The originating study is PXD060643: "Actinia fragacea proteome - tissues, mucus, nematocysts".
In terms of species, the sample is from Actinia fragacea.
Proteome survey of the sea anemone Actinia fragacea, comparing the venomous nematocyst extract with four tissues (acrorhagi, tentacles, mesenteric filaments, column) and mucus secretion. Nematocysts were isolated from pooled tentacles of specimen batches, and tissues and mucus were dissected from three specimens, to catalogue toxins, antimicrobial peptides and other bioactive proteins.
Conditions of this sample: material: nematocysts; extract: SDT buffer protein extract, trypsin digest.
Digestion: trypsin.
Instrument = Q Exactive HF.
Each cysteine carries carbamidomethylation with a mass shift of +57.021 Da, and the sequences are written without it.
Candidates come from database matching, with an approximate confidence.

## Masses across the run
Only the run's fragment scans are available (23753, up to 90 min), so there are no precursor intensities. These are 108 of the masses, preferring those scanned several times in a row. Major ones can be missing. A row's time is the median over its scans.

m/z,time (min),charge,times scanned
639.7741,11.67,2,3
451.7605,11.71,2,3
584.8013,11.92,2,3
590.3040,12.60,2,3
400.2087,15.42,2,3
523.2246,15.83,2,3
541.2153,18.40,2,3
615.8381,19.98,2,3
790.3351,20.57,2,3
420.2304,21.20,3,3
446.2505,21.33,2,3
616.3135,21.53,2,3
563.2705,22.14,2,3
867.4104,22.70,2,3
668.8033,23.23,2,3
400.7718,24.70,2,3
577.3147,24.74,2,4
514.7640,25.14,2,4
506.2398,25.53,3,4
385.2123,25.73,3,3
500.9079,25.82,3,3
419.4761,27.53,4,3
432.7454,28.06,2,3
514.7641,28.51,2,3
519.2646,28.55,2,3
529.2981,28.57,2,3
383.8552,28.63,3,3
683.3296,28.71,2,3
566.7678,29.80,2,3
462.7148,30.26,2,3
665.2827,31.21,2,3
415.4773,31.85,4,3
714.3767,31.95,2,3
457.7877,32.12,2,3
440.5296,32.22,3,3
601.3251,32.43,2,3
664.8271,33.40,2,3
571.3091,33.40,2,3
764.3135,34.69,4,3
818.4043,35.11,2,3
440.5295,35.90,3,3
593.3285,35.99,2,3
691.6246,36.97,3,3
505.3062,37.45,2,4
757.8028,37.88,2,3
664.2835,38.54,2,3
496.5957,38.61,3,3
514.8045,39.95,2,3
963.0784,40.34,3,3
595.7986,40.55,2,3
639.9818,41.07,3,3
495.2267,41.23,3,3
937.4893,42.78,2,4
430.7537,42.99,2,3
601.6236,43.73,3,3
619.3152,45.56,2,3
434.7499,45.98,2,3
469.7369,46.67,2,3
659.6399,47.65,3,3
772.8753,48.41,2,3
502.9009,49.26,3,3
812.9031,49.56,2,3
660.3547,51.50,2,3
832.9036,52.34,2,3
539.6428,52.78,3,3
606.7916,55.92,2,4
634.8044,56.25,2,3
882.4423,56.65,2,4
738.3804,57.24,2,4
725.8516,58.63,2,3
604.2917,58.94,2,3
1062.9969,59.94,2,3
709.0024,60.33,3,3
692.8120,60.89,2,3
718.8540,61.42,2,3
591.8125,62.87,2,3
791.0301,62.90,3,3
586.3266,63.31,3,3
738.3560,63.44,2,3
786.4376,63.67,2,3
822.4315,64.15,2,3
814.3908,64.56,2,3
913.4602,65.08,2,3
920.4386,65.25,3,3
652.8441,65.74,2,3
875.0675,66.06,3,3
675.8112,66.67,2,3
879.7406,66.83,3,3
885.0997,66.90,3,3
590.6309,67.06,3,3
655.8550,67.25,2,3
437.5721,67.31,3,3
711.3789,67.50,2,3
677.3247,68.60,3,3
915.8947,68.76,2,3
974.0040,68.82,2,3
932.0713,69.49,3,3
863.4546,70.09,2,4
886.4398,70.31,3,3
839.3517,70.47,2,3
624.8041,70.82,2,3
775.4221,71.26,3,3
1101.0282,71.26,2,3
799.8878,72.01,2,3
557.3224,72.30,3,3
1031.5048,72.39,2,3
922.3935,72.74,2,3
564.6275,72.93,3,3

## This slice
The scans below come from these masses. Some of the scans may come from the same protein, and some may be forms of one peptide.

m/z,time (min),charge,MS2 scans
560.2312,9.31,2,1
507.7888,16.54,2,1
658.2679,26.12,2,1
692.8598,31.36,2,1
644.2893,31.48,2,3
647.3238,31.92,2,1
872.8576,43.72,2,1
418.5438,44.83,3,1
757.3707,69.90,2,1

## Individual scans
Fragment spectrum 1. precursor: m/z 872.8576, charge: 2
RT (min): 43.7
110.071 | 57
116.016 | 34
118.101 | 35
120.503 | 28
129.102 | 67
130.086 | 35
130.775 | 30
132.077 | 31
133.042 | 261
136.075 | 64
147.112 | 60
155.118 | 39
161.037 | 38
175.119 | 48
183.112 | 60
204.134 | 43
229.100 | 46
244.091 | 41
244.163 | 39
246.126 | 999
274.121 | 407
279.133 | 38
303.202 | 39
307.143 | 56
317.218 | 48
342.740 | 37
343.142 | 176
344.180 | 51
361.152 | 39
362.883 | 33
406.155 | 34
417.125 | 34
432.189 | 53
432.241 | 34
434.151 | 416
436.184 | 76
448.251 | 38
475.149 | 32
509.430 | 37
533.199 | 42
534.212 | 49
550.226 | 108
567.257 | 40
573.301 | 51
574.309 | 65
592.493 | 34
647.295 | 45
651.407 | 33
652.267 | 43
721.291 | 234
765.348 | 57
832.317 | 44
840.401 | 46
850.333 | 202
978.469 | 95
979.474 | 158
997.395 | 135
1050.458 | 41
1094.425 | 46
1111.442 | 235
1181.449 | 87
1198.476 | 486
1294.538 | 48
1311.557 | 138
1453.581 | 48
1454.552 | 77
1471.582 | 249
Peptide: CICLSNFEGNNCEK [secure, 99%]
Source protein: Fibropellin-1-like (LOC116299776, A0A6P8I8G8, Actinia tenebrosa)
Fragment annotation:
| m/z | ion |
|---|---|
| 129.102 | y1-H2O+ |
| 130.086 | y1-NH3+ |
| 133.042 | a1+ |
| 147.112 | y1+ |
| 246.126 | a2+ |
| 274.121 | b2+ |
| 343.142 | int CLS-H2O |
| 361.152 | int CLS |
| 406.155 | a3+ |
| 434.151 | b3+ |
| 436.184 | y3+ |
| 533.199 | y4-NH3+ |
| 550.226 | y4+ |
| 721.291 | y6+ |
| 832.317 | y7-H2O+ |
| 850.333 | y7+ |
| 997.395 | y8+ |
| 1094.425 | y9-NH3+ |
| 1111.442 | y9+ |
| 1181.449 | y10-NH3+ |
| 1198.476 | y10+ |
| 1294.538 | y11-NH3+ |
| 1311.557 | y11+ |
| 1453.581 | y12-H2O+ |
| 1454.552 | y12-NH3+ |
| 1471.582 | y12+ |

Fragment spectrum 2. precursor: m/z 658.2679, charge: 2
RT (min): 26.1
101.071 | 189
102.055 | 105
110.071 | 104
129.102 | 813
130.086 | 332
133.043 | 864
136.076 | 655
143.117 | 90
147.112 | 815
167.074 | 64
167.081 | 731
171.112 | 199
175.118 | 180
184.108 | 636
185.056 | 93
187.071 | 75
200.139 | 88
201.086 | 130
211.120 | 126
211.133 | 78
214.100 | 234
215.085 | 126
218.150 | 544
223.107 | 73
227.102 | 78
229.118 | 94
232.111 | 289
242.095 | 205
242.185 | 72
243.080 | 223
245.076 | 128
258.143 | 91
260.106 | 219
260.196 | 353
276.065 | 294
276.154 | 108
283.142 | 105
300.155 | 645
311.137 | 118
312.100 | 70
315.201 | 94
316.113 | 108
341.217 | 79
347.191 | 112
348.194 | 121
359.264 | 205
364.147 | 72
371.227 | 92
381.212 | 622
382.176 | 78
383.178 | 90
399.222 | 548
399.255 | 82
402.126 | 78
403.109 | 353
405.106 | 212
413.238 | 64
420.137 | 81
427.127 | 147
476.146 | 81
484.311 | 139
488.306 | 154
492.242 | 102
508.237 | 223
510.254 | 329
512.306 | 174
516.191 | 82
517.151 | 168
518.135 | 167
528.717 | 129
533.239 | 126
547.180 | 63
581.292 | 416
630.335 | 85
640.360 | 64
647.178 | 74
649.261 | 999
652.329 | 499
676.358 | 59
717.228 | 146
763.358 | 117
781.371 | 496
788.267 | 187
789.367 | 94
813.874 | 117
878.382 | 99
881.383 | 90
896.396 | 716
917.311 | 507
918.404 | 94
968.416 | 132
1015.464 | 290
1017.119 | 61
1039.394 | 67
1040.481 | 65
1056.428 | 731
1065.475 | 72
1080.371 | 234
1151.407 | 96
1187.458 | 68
Peptide: QMCDEAAEYAK [secure, 99%]
Source protein: Protein PRY1-like (LOC116300117, A0A6P8I867, Actinia tenebrosa)
Fragment annotation:
| m/z | ion |
|---|---|
| 101.071 | a1+ |
| 102.055 | imm(E) |
| 129.102 | y1-H2O+ |
| 130.086 | y1-NH3+ |
| 133.043 | imm(C(cam)) |
| 136.076 | imm(Y) |
| 147.112 | y1+ |
| 200.139 | y2-H2O+ |
| 201.086 | int EA |
| 218.150 | y2+ |
| 232.111 | a2+ |
| 242.095 | b2-H2O+ |
| 243.080 | b2-NH3+ |
| 245.076 | int DE |
| 260.106 | b2+ |
| 276.065 | int CD |
| 316.113 | int DEA |
| 364.147 | int AEY |
| 381.212 | y3+ |
| 402.126 | b3-H2O+ |
| 403.109 | b3-NH3+ |
| 405.106 | int CDE |
| 420.137 | b3+ |
| 476.146 | int CDEA |
| 492.242 | y4-H2O+ |
| 510.254 | y4+ |
| 517.151 | b4-H2O+ |
| 518.135 | b4-NH3+ |
| 528.717 | y9++ |
| 581.292 | y5+ |
| 647.178 | b5-NH3+ |
| 649.261 | p-H2O++ |
| 652.329 | y6+ |
| 717.228 | b6-H2O+ |
| 763.358 | y7-H2O+ |
| 781.371 | y7+ |
| 788.267 | b7-H2O+ |
| 878.382 | y8-H2O+ |
| 896.396 | y8+ |
| 917.311 | b8-H2O+ |
| 1039.394 | y9-NH3+ |
| 1056.428 | y9+ |
| 1080.371 | b9-H2O+ |
| 1151.407 | b10-H2O+ |
| 1187.458 | y10+ |

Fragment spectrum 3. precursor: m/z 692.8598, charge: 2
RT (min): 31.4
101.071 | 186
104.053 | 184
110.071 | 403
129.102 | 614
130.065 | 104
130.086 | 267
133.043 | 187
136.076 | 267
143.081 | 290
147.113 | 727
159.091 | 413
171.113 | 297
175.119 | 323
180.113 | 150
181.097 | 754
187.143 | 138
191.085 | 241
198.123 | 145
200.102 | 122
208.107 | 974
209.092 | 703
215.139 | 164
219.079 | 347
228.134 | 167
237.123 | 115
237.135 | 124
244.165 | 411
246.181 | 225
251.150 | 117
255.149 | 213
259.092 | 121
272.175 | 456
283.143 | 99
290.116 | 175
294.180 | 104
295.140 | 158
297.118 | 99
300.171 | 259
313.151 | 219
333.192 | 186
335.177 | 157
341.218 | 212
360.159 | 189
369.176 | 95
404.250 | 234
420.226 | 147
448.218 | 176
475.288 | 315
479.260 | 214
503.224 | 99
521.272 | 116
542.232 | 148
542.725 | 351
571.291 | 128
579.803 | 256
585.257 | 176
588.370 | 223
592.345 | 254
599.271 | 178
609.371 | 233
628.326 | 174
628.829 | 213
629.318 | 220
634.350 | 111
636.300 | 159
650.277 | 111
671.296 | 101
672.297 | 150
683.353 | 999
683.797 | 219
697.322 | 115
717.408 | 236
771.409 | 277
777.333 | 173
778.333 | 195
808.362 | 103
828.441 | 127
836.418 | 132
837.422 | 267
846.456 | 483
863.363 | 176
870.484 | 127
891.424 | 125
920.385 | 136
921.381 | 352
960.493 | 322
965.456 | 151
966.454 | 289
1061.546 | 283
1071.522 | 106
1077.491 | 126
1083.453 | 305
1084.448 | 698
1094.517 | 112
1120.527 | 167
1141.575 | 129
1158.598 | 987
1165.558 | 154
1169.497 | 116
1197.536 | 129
Peptide: QPPTNEELASAVK at M+1 [secure, 99%]
Source protein: Protein DEK-like (LOC116304115, A0A6P8IRP1, Actinia tenebrosa)
Fragment annotation:
| m/z | ion |
|---|---|
| 101.071 | a1+ |
| 129.102 | y1-H2O+ |
| 130.086 | y1-NH3+ |
| 147.113 | y1+ |
| 198.123 | a2+ |
| 208.107 | b2-H2O+ |
| 209.092 | b2-NH3+ |
| 246.181 | y2+ |
| 295.140 | int PTN-H2O |
| 313.151 | int PTN |
| 404.250 | y4+ |
| 475.288 | y5+ |
| 571.291 | y11-NH3++ |
| 579.803 | y11++ |
| 588.370 | y6+ |
| 628.326 | y12++ |
| 628.829 | y12++ 13C |
| 650.277 | b6-NH3+ |
| 683.353 | p-H2O++ |
| 717.408 | y7+ |
| 778.333 | b7-H2O+ |
| 828.441 | y8-H2O+ |
| 846.456 | y8+ |
| 891.424 | b8-H2O+ |
| 960.493 | y9+ |
| 1061.546 | y10+ |
| 1120.527 | b11-H2O+ |
| 1141.575 | y11-NH3+ |
| 1158.598 | y11+ |

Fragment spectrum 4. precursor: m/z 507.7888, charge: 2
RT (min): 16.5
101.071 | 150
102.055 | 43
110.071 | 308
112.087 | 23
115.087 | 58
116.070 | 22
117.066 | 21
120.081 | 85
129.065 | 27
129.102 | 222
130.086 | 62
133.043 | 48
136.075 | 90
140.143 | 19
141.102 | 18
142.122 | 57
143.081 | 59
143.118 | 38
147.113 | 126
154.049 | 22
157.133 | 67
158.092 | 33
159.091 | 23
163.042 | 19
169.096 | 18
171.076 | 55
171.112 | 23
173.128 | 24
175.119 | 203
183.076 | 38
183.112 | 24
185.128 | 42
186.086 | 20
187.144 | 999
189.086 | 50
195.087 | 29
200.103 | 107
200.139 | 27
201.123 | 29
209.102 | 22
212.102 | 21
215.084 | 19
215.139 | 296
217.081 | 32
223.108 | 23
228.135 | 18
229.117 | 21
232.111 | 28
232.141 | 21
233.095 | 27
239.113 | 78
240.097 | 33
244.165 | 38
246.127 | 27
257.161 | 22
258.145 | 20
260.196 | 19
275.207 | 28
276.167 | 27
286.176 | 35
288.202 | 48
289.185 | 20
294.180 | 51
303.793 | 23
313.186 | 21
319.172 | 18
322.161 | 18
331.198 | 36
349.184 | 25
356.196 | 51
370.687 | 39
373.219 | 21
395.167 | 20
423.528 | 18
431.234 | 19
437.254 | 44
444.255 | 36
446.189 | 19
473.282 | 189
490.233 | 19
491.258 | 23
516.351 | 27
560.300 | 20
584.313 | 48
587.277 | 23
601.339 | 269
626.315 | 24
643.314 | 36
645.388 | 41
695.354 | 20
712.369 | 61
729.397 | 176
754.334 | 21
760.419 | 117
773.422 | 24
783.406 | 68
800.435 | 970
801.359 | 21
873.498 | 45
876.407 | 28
Peptide: TIAQQGQLR [secure, 99%]
Source protein: Protein PRY1-like (LOC116300117, A0A6P8I867, Actinia tenebrosa)
Fragment annotation:
| m/z | ion |
|---|---|
| 101.071 | imm(Q) |
| 112.087 | imm(R-NH3) |
| 157.133 | int IA-CO |
| 158.092 | y1-NH3+ |
| 175.119 | y1+ |
| 185.128 | int IA |
| 186.086 | int QG |
| 187.144 | a2+ |
| 200.103 | int AQ |
| 215.139 | b2+ |
| 286.176 | b3+ |
| 288.202 | y2+ |
| 313.186 | int IAQ |
| 473.282 | y4+ |
| 584.313 | y5-NH3+ |
| 601.339 | y5+ |
| 712.369 | y6-NH3+ |
| 729.397 | y6+ |
| 783.406 | y7-NH3+ |
| 800.435 | y7+ |

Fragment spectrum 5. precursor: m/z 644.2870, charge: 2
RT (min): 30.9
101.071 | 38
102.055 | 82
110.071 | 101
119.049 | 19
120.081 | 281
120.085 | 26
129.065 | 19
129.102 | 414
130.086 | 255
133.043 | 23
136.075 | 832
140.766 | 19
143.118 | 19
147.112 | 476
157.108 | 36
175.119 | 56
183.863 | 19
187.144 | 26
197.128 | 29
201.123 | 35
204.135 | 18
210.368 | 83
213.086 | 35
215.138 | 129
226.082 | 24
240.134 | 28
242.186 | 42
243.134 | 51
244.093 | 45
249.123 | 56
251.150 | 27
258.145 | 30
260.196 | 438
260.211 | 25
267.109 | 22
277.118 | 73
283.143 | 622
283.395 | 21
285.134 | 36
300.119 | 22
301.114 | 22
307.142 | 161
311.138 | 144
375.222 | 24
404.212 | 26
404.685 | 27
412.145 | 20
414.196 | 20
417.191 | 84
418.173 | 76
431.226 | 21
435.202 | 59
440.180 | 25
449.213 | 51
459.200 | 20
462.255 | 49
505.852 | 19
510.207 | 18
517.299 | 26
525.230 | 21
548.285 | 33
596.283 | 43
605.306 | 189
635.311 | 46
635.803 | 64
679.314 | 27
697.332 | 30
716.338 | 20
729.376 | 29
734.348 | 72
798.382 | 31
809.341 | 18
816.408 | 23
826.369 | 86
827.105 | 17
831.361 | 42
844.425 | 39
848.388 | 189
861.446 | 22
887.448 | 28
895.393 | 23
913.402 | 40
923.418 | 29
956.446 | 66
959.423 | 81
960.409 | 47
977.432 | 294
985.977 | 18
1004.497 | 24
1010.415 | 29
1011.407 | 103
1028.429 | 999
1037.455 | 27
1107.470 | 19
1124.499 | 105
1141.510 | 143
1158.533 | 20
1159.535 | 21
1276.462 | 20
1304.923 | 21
Peptide: unknown

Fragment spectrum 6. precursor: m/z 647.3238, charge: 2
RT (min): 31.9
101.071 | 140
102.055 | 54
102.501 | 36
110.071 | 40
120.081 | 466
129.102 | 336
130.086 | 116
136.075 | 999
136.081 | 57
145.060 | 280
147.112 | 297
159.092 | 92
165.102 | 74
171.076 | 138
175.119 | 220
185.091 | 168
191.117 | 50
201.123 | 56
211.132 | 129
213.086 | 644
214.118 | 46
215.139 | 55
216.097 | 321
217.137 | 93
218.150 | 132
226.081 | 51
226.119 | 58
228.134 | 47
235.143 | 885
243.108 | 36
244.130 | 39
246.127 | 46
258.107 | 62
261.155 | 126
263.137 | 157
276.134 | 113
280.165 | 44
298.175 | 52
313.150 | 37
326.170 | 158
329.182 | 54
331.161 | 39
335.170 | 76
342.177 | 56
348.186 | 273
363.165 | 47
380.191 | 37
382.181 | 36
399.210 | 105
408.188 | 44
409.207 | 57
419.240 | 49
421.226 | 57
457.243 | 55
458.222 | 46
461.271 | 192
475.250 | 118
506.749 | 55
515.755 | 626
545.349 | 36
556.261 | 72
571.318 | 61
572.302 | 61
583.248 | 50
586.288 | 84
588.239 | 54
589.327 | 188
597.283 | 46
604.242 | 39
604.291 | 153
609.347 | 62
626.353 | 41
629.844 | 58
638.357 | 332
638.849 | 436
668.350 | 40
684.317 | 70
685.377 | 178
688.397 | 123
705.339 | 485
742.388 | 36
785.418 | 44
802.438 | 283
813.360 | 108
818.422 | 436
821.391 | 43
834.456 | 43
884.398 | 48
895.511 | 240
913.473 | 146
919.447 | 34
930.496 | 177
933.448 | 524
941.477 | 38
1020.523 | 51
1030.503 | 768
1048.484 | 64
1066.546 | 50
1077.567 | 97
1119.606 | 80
Peptide: VYPDITEQEAK at M+1 [secure, 99%]
Source protein: 5'-3' exoribonuclease (LOC116306759, A0A6P8IZS9, Actinia tenebrosa)
Fragment annotation:
| m/z | ion |
|---|---|
| 101.071 | imm(Q) |
| 102.055 | imm(E) |
| 129.102 | y1-H2O+ |
| 130.086 | y1-NH3+ |
| 136.075 | imm(Y) |
| 147.112 | y1+ |
| 185.091 | int PD-CO |
| 201.123 | y2-NH3+ |
| 213.086 | int PD |
| 215.139 | int IT |
| 218.150 | y2+ |
| 235.143 | a2+ |
| 258.107 | int EQ |
| 263.137 | b2+ |
| 326.170 | int PDI |
| 329.182 | y3-H2O+ |
| 342.177 | b3-H2O+ |
| 457.243 | y4-H2O+ |
| 458.222 | y4-NH3+ |
| 475.250 | y4+ |
| 506.749 | y9-H2O++ |
| 515.755 | y9++ |
| 556.261 | int PDITE |
| 597.283 | y10++ |
| 604.291 | y5+ |
| 684.317 | int PDITEQ |
| 705.339 | y6+ |
| 818.422 | y7+ |
| 933.448 | y8+ |
| 1030.503 | y9+ |

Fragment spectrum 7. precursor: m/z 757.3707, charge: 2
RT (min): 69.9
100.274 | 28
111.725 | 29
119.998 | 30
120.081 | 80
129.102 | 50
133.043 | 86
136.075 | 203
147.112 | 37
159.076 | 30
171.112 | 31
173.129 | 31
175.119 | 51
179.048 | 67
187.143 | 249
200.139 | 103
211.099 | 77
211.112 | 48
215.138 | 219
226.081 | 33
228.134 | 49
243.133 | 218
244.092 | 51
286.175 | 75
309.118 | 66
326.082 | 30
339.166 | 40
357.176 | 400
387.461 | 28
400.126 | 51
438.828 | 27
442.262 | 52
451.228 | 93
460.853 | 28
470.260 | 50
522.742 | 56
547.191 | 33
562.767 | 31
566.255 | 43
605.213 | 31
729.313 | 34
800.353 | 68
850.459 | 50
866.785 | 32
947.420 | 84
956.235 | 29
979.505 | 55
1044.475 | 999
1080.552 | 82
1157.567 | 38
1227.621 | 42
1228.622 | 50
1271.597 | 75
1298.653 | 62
Peptide: LENLPFAYDFER [secure, 99%]
Source protein: 5'-3' exoribonuclease (LOC116306759, A0A6P8IZS9, Actinia tenebrosa)
Fragment annotation:
| m/z | ion |
|---|---|
| 120.081 | imm(F) |
| 136.075 | imm(Y) |
| 175.119 | y1+ |
| 200.139 | int NL-CO |
| 215.138 | a2+ |
| 226.081 | int EN-H2O |
| 228.134 | int NL |
| 243.133 | b2+ |
| 244.092 | int EN |
| 339.166 | b3-H2O+ |
| 357.176 | b3+ |
| 442.262 | a4+ |
| 451.228 | y3+ |
| 470.260 | b4+ |
| 522.742 | y8++ |
| 566.255 | y4+ |
| 729.313 | y5+ |
| 800.353 | y6+ |
| 947.420 | y7+ |
| 1044.475 | y8+ |
| 1157.567 | y9+ |
| 1271.597 | y10+ |

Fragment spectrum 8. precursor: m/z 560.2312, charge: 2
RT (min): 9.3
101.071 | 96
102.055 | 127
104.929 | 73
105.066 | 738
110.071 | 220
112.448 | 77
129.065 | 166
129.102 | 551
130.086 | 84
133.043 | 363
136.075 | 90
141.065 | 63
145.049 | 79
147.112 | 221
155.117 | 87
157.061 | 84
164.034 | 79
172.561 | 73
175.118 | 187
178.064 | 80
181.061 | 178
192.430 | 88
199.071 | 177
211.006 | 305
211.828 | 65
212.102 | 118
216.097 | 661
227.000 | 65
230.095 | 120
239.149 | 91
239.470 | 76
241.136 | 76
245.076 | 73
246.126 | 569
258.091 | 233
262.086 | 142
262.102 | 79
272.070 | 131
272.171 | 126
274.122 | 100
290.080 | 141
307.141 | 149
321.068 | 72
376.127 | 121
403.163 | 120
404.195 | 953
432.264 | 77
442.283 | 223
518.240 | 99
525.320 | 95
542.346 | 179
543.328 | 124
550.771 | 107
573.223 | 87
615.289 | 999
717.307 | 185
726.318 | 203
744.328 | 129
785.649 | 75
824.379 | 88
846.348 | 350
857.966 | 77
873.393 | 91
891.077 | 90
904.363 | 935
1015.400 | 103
Peptide: SQCEPNPCK [secure, 99%]
Source protein: Fibropellin-1-like (LOC116299776, A0A6P8I8G8, Actinia tenebrosa)
Fragment annotation:
| m/z | ion |
|---|---|
| 101.071 | imm(Q) |
| 102.055 | imm(E) |
| 129.102 | y1-H2O+ |
| 130.086 | y1-NH3+ |
| 133.043 | imm(C(cam)) |
| 147.112 | y1+ |
| 199.071 | b2-NH3+ |
| 216.097 | b2+ |
| 307.141 | y2+ |
| 376.127 | b3+ |
| 404.195 | y3+ |
| 518.240 | y4+ |
| 615.289 | y5+ |
| 726.318 | y6-H2O+ |
| 744.328 | y6+ |
| 904.363 | y7+ |
| 1015.400 | y8-NH3+ |

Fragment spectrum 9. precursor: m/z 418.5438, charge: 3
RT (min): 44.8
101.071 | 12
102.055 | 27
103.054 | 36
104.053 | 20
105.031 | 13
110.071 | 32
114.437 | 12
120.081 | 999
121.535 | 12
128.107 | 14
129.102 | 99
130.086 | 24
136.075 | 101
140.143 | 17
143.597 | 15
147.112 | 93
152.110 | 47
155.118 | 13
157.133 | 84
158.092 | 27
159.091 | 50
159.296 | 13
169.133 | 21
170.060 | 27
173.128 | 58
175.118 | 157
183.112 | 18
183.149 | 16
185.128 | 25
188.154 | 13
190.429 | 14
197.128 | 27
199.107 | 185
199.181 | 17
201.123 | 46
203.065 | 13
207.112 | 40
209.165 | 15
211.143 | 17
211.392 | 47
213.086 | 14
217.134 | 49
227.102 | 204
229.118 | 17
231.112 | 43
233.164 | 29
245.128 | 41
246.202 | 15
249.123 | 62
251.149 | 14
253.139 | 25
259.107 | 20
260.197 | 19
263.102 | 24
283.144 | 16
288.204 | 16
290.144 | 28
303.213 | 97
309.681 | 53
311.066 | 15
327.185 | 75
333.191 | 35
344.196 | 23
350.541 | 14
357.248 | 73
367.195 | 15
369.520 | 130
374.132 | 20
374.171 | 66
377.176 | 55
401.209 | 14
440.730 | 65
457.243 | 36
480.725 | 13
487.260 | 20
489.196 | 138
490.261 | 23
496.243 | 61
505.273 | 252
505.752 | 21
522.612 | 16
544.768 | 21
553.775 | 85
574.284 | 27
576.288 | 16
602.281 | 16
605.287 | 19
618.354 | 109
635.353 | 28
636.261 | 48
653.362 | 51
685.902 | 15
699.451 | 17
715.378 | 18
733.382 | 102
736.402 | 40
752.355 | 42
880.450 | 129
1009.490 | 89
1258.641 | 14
Peptide: FPEFDLSDRK [secure, 99%]
Source protein: Protein DEK-like (LOC116304115, A0A6P8IRP1, Actinia tenebrosa)
Fragment annotation:
| m/z | ion |
|---|---|
| 102.055 | imm(E) |
| 120.081 | imm(F) |
| 129.102 | y1-H2O+ |
| 130.086 | y1-NH3+ |
| 143.597 | y2-NH3++ |
| 147.112 | y1+ |
| 152.110 | y2++ |
| 173.128 | int LS-CO |
| 183.112 | int LS-H2O |
| 199.107 | int PE-CO |
| 201.123 | int LS |
| 203.065 | int SD |
| 217.134 | a2+ |
| 227.102 | int PE |
| 229.118 | int DL |
| 245.128 | b2+ |
| 253.139 | y4++ |
| 263.102 | int FD |
| 303.213 | y2+ |
| 309.681 | y5++ |
| 367.195 | y6++ |
| 369.520 | y9+++ |
| 374.171 | b3+ |
| 401.209 | y3-NH3+ |
| 440.730 | y7++ |
| 487.260 | y4-H2O+ |
| 489.196 | int PEFD |
| 496.243 | y8-H2O++ |
| 505.273 | y4+ |
| 544.768 | y9-H2O++ |
| 553.775 | y9++ |
| 602.281 | int PEFDL |
| 618.354 | y5+ |
| 636.261 | b5+ |
| 715.378 | y6-H2O+ |
| 733.382 | y6+ |
| 880.450 | y7+ |
| 1009.490 | y8+ |

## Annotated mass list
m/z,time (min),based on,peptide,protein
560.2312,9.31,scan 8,SQCEPNPCK,Fibropellin-1-like (A0A6P8I8G8)
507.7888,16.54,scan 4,TIAQQGQLR,Protein PRY1-like (A0A6P8I867)
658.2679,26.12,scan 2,QMCDEAAEYAK,Protein PRY1-like (A0A6P8I867)
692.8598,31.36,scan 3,QPPTNEELASAVK at M+1,Protein DEK-like (A0A6P8IRP1)
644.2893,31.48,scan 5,unknown,-
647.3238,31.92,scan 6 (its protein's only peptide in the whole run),VYPDITEQEAK at M+1,5'-3' exoribonuclease (A0A6P8IZS9) (rests on one peptide)
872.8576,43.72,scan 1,CICLSNFEGNNCEK,Fibropellin-1-like (A0A6P8I8G8)
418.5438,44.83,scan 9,FPEFDLSDRK,Protein DEK-like (A0A6P8IRP1)
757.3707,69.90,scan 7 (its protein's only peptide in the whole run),LENLPFAYDFER,5'-3' exoribonuclease (A0A6P8IZS9) (rests on one peptide)

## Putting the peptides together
- Scans 1 and 8: 2 peptides of Fibropellin-1-like (LOC116299776, A0A6P8I8G8, Actinia tenebrosa). These scans cover residues 134-142 and 470-483 of its 794 residues.
- Scans 2 and 4: 2 peptides of Protein PRY1-like (LOC116300117, A0A6P8I867, Actinia tenebrosa). These scans cover residues 164-183 of its 322 residues.
- Scans 3 and 9: 2 peptides of Protein DEK-like (LOC116304115, A0A6P8IRP1, Actinia tenebrosa). These scans cover residues 85-97 and 121-130 of its 142 residues.
- Scans 6 and 7: 2 peptides of 5'-3' exoribonuclease (LOC116306759, A0A6P8IZS9, Actinia tenebrosa). These scans cover residues 319-330 and 692-702 of its 992 residues.